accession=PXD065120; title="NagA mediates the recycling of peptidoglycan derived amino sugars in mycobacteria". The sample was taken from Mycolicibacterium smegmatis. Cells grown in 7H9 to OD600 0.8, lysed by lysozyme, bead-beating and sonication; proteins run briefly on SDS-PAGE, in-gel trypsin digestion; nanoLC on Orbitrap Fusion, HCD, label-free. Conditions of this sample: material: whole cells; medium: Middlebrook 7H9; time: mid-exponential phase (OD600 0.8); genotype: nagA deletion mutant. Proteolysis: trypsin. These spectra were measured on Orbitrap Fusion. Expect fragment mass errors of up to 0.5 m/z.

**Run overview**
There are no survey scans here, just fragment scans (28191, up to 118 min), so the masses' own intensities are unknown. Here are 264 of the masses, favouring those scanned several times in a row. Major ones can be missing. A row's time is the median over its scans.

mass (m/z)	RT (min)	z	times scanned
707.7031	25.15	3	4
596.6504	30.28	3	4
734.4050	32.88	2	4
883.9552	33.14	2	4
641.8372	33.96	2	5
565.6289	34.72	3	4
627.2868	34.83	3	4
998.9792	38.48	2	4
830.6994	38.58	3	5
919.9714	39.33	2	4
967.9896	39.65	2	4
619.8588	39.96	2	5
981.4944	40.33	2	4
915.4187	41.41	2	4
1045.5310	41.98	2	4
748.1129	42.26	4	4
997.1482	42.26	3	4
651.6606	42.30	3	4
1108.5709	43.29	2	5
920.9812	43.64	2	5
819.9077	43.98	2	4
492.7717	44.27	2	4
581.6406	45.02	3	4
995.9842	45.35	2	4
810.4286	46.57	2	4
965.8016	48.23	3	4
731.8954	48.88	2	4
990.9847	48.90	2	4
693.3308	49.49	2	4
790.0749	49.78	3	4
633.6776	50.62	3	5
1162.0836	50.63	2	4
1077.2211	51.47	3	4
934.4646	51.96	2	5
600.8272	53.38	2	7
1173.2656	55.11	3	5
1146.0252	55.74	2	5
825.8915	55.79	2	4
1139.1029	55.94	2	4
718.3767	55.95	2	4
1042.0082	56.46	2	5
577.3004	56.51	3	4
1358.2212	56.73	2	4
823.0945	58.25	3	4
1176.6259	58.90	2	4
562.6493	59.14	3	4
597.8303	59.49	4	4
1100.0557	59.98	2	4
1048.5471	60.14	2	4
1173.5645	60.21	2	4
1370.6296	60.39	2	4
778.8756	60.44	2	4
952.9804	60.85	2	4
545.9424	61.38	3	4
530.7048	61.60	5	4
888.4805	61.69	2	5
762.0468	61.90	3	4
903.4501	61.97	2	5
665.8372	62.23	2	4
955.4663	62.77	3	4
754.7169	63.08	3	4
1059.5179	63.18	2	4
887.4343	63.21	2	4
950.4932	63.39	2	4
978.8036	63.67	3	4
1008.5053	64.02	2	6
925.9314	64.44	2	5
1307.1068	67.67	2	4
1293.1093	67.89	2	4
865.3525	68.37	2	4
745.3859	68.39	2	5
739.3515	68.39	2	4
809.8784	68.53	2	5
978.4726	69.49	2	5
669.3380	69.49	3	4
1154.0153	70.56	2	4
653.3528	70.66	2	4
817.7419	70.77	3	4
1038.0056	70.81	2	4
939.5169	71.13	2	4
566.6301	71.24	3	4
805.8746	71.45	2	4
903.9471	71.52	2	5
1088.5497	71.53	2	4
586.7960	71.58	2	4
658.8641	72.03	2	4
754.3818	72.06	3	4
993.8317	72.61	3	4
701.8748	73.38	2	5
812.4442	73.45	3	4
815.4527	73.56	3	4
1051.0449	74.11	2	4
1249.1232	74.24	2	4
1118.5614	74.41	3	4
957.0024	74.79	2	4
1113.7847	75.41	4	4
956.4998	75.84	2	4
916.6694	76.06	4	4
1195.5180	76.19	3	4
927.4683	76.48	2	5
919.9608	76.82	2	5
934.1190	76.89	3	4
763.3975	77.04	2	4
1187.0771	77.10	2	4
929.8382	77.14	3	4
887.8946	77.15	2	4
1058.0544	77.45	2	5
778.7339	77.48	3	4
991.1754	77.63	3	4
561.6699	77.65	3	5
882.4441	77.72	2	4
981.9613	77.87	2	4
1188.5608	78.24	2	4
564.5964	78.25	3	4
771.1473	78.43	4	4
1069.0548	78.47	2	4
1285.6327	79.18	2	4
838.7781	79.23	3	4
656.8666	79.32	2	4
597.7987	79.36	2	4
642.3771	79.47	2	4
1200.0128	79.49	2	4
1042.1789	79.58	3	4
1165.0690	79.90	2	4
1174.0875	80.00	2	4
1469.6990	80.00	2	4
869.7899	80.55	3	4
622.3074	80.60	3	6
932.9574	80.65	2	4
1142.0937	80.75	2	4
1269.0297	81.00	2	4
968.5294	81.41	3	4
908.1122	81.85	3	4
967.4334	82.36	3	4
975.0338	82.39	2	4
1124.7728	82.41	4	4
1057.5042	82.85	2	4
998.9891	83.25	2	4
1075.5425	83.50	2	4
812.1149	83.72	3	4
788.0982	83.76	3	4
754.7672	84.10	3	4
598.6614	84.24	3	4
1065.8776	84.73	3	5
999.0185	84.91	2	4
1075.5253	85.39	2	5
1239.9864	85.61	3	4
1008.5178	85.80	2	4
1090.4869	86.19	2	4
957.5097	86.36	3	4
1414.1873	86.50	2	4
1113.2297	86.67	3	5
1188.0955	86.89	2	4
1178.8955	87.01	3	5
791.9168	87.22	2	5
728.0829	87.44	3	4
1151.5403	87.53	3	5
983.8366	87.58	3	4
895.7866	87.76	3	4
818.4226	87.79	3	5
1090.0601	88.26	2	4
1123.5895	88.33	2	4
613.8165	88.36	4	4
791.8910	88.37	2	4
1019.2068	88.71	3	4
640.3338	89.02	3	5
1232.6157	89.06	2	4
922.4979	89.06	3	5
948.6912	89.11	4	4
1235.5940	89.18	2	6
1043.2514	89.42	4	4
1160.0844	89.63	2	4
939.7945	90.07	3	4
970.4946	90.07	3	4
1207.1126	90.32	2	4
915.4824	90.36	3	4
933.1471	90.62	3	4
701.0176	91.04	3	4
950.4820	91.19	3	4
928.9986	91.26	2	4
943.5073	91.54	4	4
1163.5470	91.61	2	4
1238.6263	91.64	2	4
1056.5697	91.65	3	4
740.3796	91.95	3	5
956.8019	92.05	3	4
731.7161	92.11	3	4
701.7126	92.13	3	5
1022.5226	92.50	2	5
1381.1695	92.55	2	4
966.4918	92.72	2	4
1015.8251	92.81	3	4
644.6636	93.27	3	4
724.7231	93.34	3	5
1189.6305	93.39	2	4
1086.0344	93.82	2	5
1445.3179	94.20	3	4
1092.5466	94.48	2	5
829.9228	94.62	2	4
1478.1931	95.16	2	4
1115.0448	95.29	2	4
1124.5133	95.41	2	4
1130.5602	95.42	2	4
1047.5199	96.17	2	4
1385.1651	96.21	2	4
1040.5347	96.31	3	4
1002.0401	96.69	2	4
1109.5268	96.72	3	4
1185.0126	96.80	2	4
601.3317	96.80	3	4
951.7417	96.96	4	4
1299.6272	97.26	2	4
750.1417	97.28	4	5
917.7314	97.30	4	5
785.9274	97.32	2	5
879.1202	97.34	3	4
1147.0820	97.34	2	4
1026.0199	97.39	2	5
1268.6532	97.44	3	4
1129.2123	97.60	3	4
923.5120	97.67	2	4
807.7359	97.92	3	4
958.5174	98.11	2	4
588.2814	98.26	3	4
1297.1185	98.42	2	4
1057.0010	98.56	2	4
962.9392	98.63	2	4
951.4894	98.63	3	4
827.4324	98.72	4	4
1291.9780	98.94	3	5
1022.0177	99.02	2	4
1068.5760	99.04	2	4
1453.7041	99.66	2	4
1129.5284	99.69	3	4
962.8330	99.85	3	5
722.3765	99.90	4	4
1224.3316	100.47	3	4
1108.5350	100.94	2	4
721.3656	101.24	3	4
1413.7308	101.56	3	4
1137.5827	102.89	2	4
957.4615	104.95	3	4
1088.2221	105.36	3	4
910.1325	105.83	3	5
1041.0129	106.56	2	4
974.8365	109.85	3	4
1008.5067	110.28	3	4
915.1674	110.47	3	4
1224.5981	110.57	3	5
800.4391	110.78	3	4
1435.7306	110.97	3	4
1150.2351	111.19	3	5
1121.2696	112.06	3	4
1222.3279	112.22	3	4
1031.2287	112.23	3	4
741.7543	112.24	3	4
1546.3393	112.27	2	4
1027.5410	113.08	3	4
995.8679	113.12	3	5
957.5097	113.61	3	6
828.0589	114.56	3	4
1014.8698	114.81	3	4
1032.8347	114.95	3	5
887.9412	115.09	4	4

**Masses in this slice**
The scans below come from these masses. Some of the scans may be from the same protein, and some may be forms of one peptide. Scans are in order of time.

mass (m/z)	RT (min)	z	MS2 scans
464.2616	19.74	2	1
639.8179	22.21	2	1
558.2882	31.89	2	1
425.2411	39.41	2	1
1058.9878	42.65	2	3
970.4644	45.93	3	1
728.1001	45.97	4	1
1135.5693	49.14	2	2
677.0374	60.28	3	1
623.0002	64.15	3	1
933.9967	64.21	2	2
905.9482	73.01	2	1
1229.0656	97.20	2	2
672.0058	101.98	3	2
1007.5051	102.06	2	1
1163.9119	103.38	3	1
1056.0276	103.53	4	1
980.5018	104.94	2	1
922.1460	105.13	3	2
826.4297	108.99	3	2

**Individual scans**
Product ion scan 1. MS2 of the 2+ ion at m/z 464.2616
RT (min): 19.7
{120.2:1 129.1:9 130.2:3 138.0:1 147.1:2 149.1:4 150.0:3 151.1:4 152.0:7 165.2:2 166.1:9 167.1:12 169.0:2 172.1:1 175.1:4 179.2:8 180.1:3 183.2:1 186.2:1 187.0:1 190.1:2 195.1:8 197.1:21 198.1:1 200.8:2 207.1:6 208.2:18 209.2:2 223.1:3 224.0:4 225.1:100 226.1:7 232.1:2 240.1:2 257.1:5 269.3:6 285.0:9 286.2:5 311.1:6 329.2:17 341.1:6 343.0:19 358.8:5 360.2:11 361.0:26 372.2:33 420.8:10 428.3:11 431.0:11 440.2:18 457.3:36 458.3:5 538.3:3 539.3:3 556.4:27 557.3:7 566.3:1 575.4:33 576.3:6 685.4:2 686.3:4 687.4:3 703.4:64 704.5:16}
Hits:
#1 SHFVPGRK | very strong, 99%
Matched peaks:
b2 225.1
y6 703.4
y4 457.3
b3 372.2
y5 556.4
a2 197.1
y4-NH3 440.2
y6 isotope 704.5
y3 360.2
y7(2+) 420.8
y1-H2O 129.1
y5 isotope 557.3
b2-H2O 207.1
y4 isotope 458.3
y5-NH3 539.3
y6-H2O 685.4
y1 147.1

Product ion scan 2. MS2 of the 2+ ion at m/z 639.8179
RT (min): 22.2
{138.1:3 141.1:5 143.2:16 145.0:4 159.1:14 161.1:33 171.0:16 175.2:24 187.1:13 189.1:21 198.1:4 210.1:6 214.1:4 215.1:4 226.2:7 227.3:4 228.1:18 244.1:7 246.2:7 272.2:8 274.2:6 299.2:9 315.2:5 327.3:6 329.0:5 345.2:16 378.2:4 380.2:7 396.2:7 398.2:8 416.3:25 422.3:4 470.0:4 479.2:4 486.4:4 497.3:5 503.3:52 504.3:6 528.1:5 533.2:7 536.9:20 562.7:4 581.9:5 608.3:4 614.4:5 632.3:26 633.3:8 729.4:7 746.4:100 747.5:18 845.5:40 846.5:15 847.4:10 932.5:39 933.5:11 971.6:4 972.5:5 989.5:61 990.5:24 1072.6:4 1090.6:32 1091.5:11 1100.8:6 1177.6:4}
Hits:
#1 TSTGSVNESAAVR | very strong, 99%
Matched peaks:
y7 746.4
y10 989.5
y5 503.3
y8 845.5
y9 932.5
a2 161.1
y11 1090.6
y6 632.3
y4 416.3
y10 isotope 990.5
y1 175.2
b2 189.1
y11-H2O(2+) 536.9
y7 isotope 747.5
b2-H2O 171.0
y3 345.2
y8 isotope 846.5
y9 isotope 933.5
y11 isotope 1091.5
y6 isotope 633.3
y4-H2O 398.2
b3-H2O 272.2
b6 533.2
y7-NH3 729.4
y2 274.2
y3-H2O 327.3
y5 isotope 504.3
y6-H2O 614.4
y10-NH3 972.5
y12 1177.6
y11-H2O 1072.6
y10-H2O 971.6

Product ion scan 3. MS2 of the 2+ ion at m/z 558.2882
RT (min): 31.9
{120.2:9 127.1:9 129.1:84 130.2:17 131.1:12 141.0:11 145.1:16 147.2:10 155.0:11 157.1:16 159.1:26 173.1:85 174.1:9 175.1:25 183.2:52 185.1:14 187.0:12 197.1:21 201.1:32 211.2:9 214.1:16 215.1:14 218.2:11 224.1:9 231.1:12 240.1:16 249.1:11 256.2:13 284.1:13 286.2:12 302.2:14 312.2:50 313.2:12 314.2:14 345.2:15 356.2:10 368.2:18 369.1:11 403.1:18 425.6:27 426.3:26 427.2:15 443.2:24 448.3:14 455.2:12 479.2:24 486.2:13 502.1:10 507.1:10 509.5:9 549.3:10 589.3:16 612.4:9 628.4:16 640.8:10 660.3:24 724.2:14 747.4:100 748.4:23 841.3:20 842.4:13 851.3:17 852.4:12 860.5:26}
Hits:
#1 TGPISAEDVAR | very strong, 99%
Matched peaks:
y7 747.4
y8 860.5
b2 159.1
y1 175.1
y4-NH3 443.2
y6 660.3
y7 isotope 748.4
y5 589.3
y3 345.2
b3 256.2
b2-H2O 141.0
precursor-H2O(2+) 549.3

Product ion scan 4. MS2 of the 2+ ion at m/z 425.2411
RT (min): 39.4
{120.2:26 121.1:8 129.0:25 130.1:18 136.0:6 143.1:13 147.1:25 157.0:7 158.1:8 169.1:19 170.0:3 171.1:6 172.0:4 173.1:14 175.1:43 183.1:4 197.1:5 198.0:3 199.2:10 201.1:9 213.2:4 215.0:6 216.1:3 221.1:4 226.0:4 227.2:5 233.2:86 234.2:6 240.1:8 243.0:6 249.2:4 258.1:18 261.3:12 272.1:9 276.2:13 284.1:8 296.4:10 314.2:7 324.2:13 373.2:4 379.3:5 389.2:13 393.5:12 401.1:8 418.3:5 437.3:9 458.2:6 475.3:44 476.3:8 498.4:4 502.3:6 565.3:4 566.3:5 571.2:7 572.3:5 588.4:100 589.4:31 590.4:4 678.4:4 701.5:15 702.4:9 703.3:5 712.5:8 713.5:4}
Hits:
#1 M(+15.99)LSILEK | very strong, 99%
Matched peaks:
a2 233.2
y5 589.4
y1 147.1
y1-H2O 129.0
y2-H2O 258.1
y3 389.2
y2 276.2
b2 261.3
y6 702.4
y4 502.3
b2-H2O 243.0
y5 isotope 590.4

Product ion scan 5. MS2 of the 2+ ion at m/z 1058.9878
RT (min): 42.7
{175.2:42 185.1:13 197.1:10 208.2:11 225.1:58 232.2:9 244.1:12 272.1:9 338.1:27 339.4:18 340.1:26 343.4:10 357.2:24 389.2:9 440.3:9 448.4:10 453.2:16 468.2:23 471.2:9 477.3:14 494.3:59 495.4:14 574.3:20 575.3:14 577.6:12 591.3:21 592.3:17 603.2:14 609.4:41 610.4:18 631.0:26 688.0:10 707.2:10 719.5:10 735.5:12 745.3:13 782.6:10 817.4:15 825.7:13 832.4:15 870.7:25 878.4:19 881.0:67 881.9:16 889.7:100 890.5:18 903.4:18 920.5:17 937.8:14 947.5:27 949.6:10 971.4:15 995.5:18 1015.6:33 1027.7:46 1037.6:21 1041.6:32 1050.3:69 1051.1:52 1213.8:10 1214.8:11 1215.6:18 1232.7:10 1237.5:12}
Hits:
#1 SHDQYNTTIYGLDDRYR | very strong, 99%
Matched peaks:
y14(2+) 889.7
precursor-H2O(2+) 1050.3
y3 494.3
b2 225.1
y1 175.2
y4 609.4
y16(2+) 1015.6
y2 338.1
b8 947.5
b3 340.1
b4 468.2
y4-H2O 591.3
y4 isotope 610.4
y3 isotope 495.4
y3-NH3 477.3
a5 603.2
y13(2+) 825.7
b6 745.3
a2 197.1

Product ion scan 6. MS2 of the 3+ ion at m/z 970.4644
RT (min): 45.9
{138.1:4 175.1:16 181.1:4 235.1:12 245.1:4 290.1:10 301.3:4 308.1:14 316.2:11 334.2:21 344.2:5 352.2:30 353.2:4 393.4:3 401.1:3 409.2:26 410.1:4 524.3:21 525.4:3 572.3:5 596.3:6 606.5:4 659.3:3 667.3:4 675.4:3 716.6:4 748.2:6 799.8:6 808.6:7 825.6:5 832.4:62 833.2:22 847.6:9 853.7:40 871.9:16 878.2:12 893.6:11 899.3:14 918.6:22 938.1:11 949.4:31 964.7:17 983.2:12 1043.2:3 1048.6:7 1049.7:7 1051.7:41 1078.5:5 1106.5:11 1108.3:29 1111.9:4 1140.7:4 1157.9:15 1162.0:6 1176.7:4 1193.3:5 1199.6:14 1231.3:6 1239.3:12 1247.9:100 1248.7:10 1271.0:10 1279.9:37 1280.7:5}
Hits:
#1 LTHPM(+15.99)VLHEGDTHYRPIAWDDAYR | very strong, 99%
Matched peaks:
y13(2+) 832.4
y17(2+) 1051.7
y21(3+) 853.7
y21(2+) 1279.9
b3 352.2
y18(2+) 1108.3
y3 409.2
y15(2+) 918.6
b3-H2O 334.2
y4 524.3
precursor-H2O(3+) 964.7
y1 175.1
y19(2+) 1157.9
y22(3+) 899.3
y16(2+) 983.2
y9 1106.5
b7 808.6
y20(2+) 1231.3
b5 596.3
b3 isotope 353.2
y3 isotope 410.1
y4 isotope 525.4

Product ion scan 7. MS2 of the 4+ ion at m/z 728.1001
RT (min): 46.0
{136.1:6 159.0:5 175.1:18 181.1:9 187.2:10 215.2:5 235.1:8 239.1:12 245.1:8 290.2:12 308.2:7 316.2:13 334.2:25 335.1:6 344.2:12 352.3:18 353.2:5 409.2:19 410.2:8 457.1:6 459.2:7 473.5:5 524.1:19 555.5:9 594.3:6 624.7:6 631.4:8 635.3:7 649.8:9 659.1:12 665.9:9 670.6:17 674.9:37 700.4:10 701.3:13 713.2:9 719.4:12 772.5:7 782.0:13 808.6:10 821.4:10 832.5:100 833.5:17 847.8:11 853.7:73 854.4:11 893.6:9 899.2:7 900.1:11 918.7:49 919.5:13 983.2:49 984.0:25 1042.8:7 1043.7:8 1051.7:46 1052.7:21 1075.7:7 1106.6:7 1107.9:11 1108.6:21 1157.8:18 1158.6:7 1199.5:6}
The same neutral mass as scan 6, in a different charge state and at about the same time. Shared peaks include scan 6's y13(2+), y15(2+), y16(2+), y17(2+), y18(2+), y19(2+), y21(3+) and y22(3+).
Hits:
#1 LTHPM(+15.99)VLHEGDTHYRPIAWDDAYR | very strong, 99%
Matched peaks:
y13(2+) 832.5
y21(3+) 853.7
y15(2+) 918.7
y16(2+) 983.2
y17(2+) 1051.7
b3-H2O 334.2
y4 524.1
y3 409.2
b3 352.3
y19(2+) 1157.8
y1 175.1
y12(2+) 782.0
y18(2+) 1107.9
b7 808.6
y20(3+) 821.4
a2 187.2
y13(3+) 555.5
y22(3+) 899.2
y9 1106.6
imm Y 136.1
b3 isotope 353.2
imm W 159.0
b2 215.2
b8(2+) 473.5

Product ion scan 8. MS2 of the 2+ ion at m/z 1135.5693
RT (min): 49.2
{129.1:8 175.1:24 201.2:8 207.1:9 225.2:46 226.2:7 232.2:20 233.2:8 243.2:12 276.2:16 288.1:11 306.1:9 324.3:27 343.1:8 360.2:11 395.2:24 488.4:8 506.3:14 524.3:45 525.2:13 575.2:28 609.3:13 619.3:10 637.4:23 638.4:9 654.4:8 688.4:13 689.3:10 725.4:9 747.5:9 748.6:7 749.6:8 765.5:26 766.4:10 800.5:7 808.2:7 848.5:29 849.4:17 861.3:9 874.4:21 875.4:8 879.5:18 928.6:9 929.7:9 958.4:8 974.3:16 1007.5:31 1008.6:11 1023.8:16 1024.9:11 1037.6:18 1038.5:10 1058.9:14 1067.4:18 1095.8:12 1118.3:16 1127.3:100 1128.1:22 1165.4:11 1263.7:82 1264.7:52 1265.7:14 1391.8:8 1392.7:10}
Hits:
#1 HSVAELQNKPEYWLSQQGR | very strong, 99%
Matched peaks:
y10 1263.7
y10 isotope 1264.7
b2 225.2
b5 524.3
b9 1007.5
b14(2+) 848.5
y5 575.2
b3 324.3
b7 765.5
b4 395.2
y1 175.1
b6 637.4
y7 874.4
y2 232.2
y18(2+) 1067.4
b8 879.5
y8 1037.6
y17(2+) 1023.8
b5-H2O 506.3
a6 609.3
b5 isotope 525.2
y6 688.4
b9 isotope 1008.6
y3 360.2
b7 isotope 766.4
b6-H2O 619.3
y8 isotope 1038.5
b6 isotope 638.4
b2-H2O 207.1
b7-H2O 747.5
b3-H2O 306.1
y11 1391.8
y3-NH3 343.1
y7 isotope 875.4
y4 488.4

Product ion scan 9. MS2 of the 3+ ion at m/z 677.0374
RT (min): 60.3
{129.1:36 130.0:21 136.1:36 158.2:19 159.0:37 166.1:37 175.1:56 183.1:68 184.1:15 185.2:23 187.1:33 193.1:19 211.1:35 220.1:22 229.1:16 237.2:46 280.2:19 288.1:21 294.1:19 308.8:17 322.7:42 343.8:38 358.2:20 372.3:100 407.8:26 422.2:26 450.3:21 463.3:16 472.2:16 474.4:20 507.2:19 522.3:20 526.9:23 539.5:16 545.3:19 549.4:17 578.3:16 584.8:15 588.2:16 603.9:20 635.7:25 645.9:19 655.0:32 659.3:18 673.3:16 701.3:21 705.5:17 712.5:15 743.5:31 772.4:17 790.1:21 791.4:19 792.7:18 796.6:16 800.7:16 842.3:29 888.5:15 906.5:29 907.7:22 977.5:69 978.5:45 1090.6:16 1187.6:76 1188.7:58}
Hits:
#1 VHGVVGHGVPIADEFVQIR | very strong, 99%
Matched peaks:
b8(2+) 372.3
y10 1187.6
y8 977.5
y10 isotope 1188.7
y1 175.1
b2 237.2
y8 isotope 978.5
b7(2+) 343.8
b8 743.5
y7 906.5
b11(2+) 526.9
y7 isotope 907.7
y2 288.1
y6 791.4
b3 294.1
b6 549.4
y9 1090.6

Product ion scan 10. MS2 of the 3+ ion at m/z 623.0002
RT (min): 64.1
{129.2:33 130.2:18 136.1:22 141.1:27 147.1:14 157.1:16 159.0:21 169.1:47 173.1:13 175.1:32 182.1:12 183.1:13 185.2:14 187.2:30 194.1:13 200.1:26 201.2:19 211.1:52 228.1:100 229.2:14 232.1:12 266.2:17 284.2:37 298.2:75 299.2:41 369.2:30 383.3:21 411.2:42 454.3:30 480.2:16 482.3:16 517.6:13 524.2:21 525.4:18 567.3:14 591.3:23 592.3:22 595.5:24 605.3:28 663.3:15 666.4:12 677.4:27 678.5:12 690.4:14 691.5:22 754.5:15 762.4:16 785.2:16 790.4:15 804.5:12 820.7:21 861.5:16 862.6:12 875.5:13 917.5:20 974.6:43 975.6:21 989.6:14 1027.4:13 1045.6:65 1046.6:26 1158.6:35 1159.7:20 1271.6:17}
Hits:
#1 VQAPAELLAGYYHAVHK | very strong, 99%
Matched peaks:
b2 228.1
y9 1045.6
b2-NH3 211.1
y8 974.6
y2 284.2
y10 1158.6
y1-H2O 129.2
y4 454.3
a2 200.1
y9 isotope 1046.6
y5 591.3
b7-H2O 691.5
imm Y 136.1
y3 383.3
y8 isotope 975.6
y15(2+) 820.7
y10 isotope 1159.7
y7 917.5
y11 1271.6
y2-H2O 266.2
y14(2+) 785.2
y6 754.5
y1 147.1
b9-H2O or y16-H2O(2+) 875.5
b8-H2O 804.5

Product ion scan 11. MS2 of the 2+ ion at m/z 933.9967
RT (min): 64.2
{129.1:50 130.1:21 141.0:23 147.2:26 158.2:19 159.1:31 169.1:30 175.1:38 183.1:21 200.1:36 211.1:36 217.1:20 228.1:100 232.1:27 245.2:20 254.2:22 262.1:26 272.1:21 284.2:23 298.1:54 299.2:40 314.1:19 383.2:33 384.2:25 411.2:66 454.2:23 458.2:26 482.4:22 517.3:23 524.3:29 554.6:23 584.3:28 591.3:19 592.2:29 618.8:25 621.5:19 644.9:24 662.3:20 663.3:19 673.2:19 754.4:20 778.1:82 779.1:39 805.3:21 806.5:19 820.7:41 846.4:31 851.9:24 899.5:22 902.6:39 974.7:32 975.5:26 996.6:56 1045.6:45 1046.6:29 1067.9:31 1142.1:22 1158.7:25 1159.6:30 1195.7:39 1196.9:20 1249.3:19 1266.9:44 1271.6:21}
The same neutral mass as scan 10, in a different charge state and at about the same time. Recurring here: that scan's y4, y5, y6, y8, y9, y10, y11 and y15(2+).
Hits:
#1 VQAPAELLAGYYHAVHK | very strong, 99%
Matched peaks:
b2 228.1
y1-H2O 129.1
y9 1045.6
y15(2+) 820.7
b2-NH3 211.1
a2 200.1
y3 383.2
y8 974.7
y9 isotope 1046.6
y1 147.2
y10 1158.7
y2 284.2
y4 454.2
y7-H2O 899.5
y11 1271.6
y6 754.4
y5 591.3

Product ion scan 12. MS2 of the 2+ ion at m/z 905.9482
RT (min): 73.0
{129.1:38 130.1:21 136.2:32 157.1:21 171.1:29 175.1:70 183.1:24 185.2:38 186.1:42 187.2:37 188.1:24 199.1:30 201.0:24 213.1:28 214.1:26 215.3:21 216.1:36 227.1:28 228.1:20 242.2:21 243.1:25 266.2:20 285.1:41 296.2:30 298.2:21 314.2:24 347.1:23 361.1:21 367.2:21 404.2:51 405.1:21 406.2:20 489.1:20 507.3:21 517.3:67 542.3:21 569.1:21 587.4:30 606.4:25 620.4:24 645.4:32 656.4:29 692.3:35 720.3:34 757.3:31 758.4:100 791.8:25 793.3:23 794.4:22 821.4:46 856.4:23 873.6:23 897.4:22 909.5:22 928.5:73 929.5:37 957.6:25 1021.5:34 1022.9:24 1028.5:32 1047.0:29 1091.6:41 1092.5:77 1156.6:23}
Hits:
#1 VTLEYIATVTPGEM(+15.99)DR | very strong, 99%
Matched peaks:
y10 1092.5
y1 175.1
y7 821.4
b10 1091.6
y6 720.3
y9 1021.5
imm Y 136.2
b3-H2O 296.2
b5 606.4
b3 314.2
b2-H2O 183.1
b2 201.0
y15(2+) 856.4
y1-H2O 157.1

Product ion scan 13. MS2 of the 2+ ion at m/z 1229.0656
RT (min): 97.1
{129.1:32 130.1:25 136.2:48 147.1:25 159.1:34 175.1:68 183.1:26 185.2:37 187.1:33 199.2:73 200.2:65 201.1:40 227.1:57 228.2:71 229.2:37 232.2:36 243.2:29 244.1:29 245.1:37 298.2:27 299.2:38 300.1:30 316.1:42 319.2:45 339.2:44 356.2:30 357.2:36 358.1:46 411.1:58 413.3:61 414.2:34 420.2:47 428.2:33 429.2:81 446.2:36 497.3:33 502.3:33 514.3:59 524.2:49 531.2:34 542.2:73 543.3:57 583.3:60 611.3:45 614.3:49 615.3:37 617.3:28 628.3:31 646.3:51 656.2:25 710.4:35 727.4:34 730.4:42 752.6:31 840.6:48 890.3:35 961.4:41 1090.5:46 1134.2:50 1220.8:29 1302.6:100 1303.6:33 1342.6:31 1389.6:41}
Hits:
#1 LIADELNALDSPDEAC(+57.02)FYTSGR | very strong, 99%
Matched peaks:
y11 1302.6
a2 199.2
b5 542.2
y1 175.1
b4 413.3
y5 583.3
b2 227.1
b5-H2O 524.2
b8 840.6
imm Y 136.2
y4 420.2
y9 1090.5
y3 319.2
y6 730.4
y8 961.4
y12 1389.6
y2 232.2
y7 890.3
y11 isotope 1303.6
precursor-NH3(2+) 1220.8
b3 298.2

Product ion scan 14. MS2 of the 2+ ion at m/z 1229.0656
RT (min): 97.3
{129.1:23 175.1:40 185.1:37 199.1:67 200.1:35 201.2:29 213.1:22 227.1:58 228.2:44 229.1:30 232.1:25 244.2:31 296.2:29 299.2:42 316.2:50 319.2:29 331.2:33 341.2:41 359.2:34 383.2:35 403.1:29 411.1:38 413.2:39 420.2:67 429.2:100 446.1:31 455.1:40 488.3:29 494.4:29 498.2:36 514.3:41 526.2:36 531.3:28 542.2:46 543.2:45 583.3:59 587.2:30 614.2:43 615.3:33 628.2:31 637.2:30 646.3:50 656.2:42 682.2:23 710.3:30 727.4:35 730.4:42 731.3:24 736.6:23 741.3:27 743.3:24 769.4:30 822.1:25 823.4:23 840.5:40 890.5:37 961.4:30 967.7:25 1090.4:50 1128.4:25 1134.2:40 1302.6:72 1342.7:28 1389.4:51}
Same precursor as scan 13 and at about the same time. Shared peaks include scan 13's y4, y5, y6, y7, y8, y9, y11 and y12.
Hits:
#1 LIADELNALDSPDEAC(+57.02)FYTSGR | very strong, 99%
Matched peaks:
y11 1302.6
y4 420.2
a2 199.1
y5 583.3
b2 227.1
y12 1389.4
y9 1090.4
b5 542.2
y6 730.4
a5 514.3
y1 175.1
b8 840.5
b4 413.2
y7 890.5
y8 961.4
b7 769.4
y4-NH3 403.1
y3 319.2
a7 741.3
y2 232.1
y6 isotope 731.3
b8-NH3 823.4

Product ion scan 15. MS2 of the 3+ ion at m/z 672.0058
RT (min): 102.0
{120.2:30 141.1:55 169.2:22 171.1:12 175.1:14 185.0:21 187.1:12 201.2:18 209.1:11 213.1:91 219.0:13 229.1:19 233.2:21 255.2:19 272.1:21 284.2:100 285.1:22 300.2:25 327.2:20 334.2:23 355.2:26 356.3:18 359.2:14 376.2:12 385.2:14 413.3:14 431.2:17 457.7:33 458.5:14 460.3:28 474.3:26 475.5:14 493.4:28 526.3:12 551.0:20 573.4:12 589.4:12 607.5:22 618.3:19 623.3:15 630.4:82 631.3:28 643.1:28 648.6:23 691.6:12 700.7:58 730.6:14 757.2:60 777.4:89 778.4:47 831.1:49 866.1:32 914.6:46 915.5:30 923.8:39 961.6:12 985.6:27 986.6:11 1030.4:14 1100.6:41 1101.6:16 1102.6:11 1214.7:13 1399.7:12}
Hits:
#1 APDAFLDALDAHFGITSPR | very strong, 99%
Matched peaks:
b3 284.2
y7 777.4
y6 630.4
y14(2+) 757.2
y13(2+) 700.7
a2 141.1
y7 isotope 778.4
y8 914.6
y10 or b11 1100.6
y17(2+) 923.8
b9(2+) 457.7
y16(2+) 866.1
y8 isotope 915.5
imm F 120.2
y9(2+) 493.4
y4 460.3
y12(2+) 643.1
y6 isotope 631.3
y9 985.6
a5 474.3
b4 355.2
y18(3+) 648.6
b2 169.2
y11(2+) 607.5
y2 272.1
a4 327.2
y10(2+) or b11(2+) 551.0
y2-NH3 255.2
y3 359.2
y1 175.1
y5 573.4
y13 1399.7
y9 isotope 986.6

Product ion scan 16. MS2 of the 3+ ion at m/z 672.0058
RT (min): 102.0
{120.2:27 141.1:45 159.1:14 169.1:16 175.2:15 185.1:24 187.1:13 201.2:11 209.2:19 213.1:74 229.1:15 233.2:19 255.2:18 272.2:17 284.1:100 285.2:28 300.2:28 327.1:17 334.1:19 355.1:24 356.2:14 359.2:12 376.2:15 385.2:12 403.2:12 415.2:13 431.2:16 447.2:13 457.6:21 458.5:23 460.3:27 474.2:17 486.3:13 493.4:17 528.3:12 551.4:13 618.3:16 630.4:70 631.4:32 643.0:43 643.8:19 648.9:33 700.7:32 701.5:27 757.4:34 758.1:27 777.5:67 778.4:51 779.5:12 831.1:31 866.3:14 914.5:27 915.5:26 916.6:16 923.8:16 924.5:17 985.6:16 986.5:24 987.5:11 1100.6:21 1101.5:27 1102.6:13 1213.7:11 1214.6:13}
The same precursor as scan 15 and at about the same time. The peaks in common include scan 15's y7, y9, y9(2+), y12(2+), y13(2+), y14(2+), y16(2+) and y17(2+).
Hits:
#1 APDAFLDALDAHFGITSPR | very strong, 99%
Matched peaks:
b3 284.1
y6 630.4
y7 777.5
a2 141.1
y12(2+) 643.0
y14(2+) 757.4
y13(2+) 700.7
y6 isotope 631.4
y4 460.3
y8 or b9 914.5
imm F 120.2
b4 355.1
y10 or b11 1100.6
y2-NH3 255.2
y9(2+) 493.4
a5 474.2
y2 272.2
b2 169.1
y9 985.6
y17(2+) 923.8
y1 175.2
y16(2+) 866.3
y3 359.2
y11 1213.7

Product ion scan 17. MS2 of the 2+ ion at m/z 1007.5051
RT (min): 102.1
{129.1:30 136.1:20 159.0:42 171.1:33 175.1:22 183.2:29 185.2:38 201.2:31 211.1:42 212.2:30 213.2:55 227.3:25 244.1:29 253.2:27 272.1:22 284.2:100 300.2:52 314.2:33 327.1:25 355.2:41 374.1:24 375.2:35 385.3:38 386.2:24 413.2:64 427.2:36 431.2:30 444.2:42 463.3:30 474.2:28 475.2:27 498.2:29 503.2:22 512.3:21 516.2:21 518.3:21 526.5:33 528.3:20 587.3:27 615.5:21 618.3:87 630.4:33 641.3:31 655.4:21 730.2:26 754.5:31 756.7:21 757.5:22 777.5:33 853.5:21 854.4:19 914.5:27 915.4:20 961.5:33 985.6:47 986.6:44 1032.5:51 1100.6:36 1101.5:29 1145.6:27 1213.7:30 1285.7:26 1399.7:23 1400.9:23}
The same neutral mass as scan 15, in a different charge state and at about the same time. The peaks in common include scan 15's b3, b4, y1, y2, y6, y7, y9 and y13.
Hits:
#1 APDAFLDALDAHFGITSPR | very strong, 99%
Matched peaks:
b3 284.2
y9 985.6
b4 355.2
y10 1100.6
y7 777.5
y6 630.4
y11 1213.7
y10 isotope 1101.5
a5 474.2
a6 587.3
y8 or b9 914.5
b7 730.2
a4 327.1
y13 isotope 1400.9
y13 1399.7
y2 272.1
y1 175.1
b6 615.5

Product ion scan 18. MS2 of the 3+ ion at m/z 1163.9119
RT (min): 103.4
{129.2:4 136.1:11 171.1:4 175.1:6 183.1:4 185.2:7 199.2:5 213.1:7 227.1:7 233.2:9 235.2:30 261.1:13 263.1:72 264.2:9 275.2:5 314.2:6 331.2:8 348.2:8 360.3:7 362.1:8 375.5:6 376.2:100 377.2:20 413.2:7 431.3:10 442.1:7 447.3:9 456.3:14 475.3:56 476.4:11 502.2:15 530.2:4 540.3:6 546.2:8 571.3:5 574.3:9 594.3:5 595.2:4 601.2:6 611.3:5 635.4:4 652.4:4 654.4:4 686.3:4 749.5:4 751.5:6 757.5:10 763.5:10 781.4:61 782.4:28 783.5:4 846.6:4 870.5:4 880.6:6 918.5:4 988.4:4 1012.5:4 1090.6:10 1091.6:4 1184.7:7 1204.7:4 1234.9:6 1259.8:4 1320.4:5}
Hits:
#1 DFLVVPYSTPEGNAAAYYPETNPLVPLDHTAK | strong, 90%
Matched peaks:
b3 376.2
b2 263.1
y7 781.4
b4 475.3
a2 235.2
y7 isotope 782.4
b3 isotope 377.2
y4 456.3
imm Y 136.1
b4 isotope 476.4
y7-H2O 763.5
y10 1090.6
a4 447.3
b5 574.3
a3 348.2
y10(2+) or a5 546.2
y8 880.6
y5 571.3
y11 1204.7

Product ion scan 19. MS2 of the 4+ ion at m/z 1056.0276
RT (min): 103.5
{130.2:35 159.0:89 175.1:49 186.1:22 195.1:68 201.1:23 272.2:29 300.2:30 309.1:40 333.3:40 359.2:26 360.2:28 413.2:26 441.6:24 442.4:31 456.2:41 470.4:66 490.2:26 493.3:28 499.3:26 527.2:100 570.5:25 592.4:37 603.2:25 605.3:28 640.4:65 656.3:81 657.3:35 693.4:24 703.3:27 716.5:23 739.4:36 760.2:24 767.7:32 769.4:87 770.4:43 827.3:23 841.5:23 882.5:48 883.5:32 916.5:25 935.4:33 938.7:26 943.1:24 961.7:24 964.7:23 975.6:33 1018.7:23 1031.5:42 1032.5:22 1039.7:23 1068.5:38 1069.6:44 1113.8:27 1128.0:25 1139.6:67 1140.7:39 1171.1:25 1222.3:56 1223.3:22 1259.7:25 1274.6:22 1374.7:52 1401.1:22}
Hits:
#1 LIEHVDDLTDGLTEEVSSYRPTPEANSIAWLLWHSAR | strong, 90%
Matched peaks:
imm W 159.0
y6 769.4
y5 656.3
y9 1139.6
y4 470.4
y1 175.1
y7 882.5
y6 isotope 770.4
y3 333.3
y9 isotope 1140.7
y8 1068.5
b5 592.4
y5 isotope 657.3
b8 935.4
y7 isotope 883.5
b4 493.3
b11(2+) 605.3
b20-H2O(2+) or y30-H2O(3+) 1128.0
y9(2+) 570.5
b26(3+) or y25-H2O(3+) 961.7

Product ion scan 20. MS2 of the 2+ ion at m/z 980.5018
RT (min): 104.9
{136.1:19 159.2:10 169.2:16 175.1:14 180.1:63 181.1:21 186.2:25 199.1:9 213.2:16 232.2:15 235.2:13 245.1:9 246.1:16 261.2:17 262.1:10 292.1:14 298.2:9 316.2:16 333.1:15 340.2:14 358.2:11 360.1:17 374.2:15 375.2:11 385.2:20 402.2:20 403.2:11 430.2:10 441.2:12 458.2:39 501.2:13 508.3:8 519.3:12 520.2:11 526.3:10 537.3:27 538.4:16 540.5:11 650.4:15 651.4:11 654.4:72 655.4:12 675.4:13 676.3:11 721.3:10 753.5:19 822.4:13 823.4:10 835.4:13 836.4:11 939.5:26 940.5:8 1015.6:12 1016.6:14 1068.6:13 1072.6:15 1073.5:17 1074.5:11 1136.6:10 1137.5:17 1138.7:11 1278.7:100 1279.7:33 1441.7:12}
Hits:
#1 ANFSVYPLEWVPVPEGR | very strong, 99%
Matched peaks:
y11 1278.7
y6 654.4
y4 458.2
y11 isotope 1279.7
y8 939.5
b2 186.2
b4-H2O 402.2
imm Y 136.1
y7 753.5
b3-NH3 316.2
b3 333.1
y2 232.2
y1 175.1
y9 1068.6
b5-H2O 501.2
y6 isotope 655.4
y12 1441.7
b5 519.3
imm W 159.2
y8 isotope 940.5

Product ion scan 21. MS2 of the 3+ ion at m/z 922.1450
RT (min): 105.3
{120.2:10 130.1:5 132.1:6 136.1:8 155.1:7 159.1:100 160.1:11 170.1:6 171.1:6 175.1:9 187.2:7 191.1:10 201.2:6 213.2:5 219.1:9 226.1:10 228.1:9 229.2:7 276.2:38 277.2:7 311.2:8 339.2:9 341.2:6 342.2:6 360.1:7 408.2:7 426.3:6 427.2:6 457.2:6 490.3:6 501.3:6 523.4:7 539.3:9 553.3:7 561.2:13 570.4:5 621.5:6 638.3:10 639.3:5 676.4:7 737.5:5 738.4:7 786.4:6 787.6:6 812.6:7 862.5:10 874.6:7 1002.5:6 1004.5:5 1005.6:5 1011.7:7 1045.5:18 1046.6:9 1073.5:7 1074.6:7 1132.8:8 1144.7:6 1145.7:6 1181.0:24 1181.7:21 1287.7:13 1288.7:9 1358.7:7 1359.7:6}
Hits:
#1 AFWPGALSLVVHQAPSLQWDLGDTR | very strong, 99%
Matched peaks:
imm W 159.1
y2 276.2
y22(2+) 1181.0
b19(2+) 1045.5
y11 1287.7
y5 561.2
a2 191.1
imm F 120.2
y11 isotope 1288.7
b2 219.1
y1 175.1
y12 1358.7
y6 676.4
y18(2+) 1011.7
y14(2+) 812.6
b2-H2O 201.2
y12 isotope 1359.7

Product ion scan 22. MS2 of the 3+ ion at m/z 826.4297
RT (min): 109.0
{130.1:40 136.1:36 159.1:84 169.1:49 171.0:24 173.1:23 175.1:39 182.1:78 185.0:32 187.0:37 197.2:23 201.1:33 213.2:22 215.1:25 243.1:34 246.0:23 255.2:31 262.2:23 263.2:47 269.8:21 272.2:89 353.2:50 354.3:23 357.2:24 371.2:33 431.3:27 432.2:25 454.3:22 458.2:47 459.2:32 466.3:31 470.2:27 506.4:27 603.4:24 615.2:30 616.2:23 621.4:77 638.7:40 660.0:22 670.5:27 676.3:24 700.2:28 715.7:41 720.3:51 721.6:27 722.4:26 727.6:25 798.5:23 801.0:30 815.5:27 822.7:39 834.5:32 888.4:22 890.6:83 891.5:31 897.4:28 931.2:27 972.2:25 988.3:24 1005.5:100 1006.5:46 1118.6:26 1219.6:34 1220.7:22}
Hits:
#1 DM(+15.99)PVGVLVGSWTTIDGLVYSVPR | very strong, 99%
Matched peaks:
y9 1005.5
y2 272.2
imm W 159.1
y8 890.6
y5 621.4
y6 720.3
y3-H2O 353.2
y4 458.2
b2 263.2
y9 isotope 1006.5
b16(2+) 822.7
y1 175.1
imm Y 136.1
y11 1219.6
y3 371.2
y8 isotope 891.5
b6 615.2
y7-H2O 815.5
y10 1118.6
y5-H2O 603.4
y11 isotope 1220.7

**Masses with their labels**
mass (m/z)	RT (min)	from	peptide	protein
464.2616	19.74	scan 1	SHFVPGRK	Oxidoreductase alpha (Molybdopterin) subunit (I7FQI9)
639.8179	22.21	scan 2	TSTGSVNESAAVR	Chorismate synthase (A0QQV2)
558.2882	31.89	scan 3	TGPISAEDVAR	L-threonylcarbamoyladenylate synthase (I7FIS1)
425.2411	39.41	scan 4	M(+15.99)LSILEK	Oxidoreductase alpha (Molybdopterin) subunit (I7FQI9)
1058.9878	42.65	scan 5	SHDQYNTTIYGLDDRYR	Oxidoreductase alpha (Molybdopterin) subunit (I7FQI9)
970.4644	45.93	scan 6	LTHPM(+15.99)VLHEGDTHYRPIAWDDAYR	Oxidoreductase alpha (Molybdopterin) subunit (I7FQI9)
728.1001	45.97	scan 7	LTHPM(+15.99)VLHEGDTHYRPIAWDDAYR	Oxidoreductase alpha (Molybdopterin) subunit (I7FQI9)
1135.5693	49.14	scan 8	HSVAELQNKPEYWLSQQGR	Oxidoreductase alpha (Molybdopterin) subunit (I7FQI9)
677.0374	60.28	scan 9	VHGVVGHGVPIADEFVQIR	Oxidoreductase alpha (Molybdopterin) subunit (I7FQI9)
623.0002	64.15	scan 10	VQAPAELLAGYYHAVHK	Chorismate synthase (A0QQV2)
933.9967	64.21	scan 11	VQAPAELLAGYYHAVHK	Chorismate synthase (A0QQV2)
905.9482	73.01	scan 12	VTLEYIATVTPGEM(+15.99)DR	Chorismate synthase (A0QQV2)
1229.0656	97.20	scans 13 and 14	LIADELNALDSPDEAC(+57.02)FYTSGR	Oxidoreductase alpha (Molybdopterin) subunit (I7FQI9)
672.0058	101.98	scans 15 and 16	APDAFLDALDAHFGITSPR	Oxidoreductase alpha (Molybdopterin) subunit (I7FQI9)
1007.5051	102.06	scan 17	APDAFLDALDAHFGITSPR	Oxidoreductase alpha (Molybdopterin) subunit (I7FQI9)
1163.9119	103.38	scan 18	DFLVVPYSTPEGNAAAYYPETNPLVPLDHTAK	Oxidoreductase alpha (Molybdopterin) subunit (I7FQI9)
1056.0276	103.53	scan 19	LIEHVDDLTDGLTEEVSSYRPTPEANSIAWLLWHSAR	Chorismate synthase (A0QQV2)
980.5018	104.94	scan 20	ANFSVYPLEWVPVPEGR	Oxidoreductase alpha (Molybdopterin) subunit (I7FQI9)
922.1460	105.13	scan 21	AFWPGALSLVVHQAPSLQWDLGDTR	L-threonylcarbamoyladenylate synthase (I7FIS1)
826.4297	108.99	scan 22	DM(+15.99)PVGVLVGSWTTIDGLVYSVPR	L-threonylcarbamoyladenylate synthase (I7FIS1)

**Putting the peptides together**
- Scans 1, 4, 5, 6, 7, 8, 9, 13, 14, 15, 16, 17, 18 and 20: 10 peptides of Oxidoreductase alpha (Molybdopterin) subunit (MSMEI_4549, I7FQI9). These scans cover residues 110-174, 246-252, 280-298, 435-453, 511-518, 639-655, 663-679 and 721-752 of its 774 residues.
- Scans 2, 10, 11, 12 and 19: 4 peptides of Chorismate synthase (MSMEG_0887, A0QQV2). These scans cover residues 10-22, 32-68 and 114-146 of its 185 residues.
- Scans 3, 21 and 22: 3 peptides of L-threonylcarbamoyladenylate synthase (MSMEI_4820, I7FIS1). These scans cover residues 62-84, 92-116 and 196-206 of its 221 residues.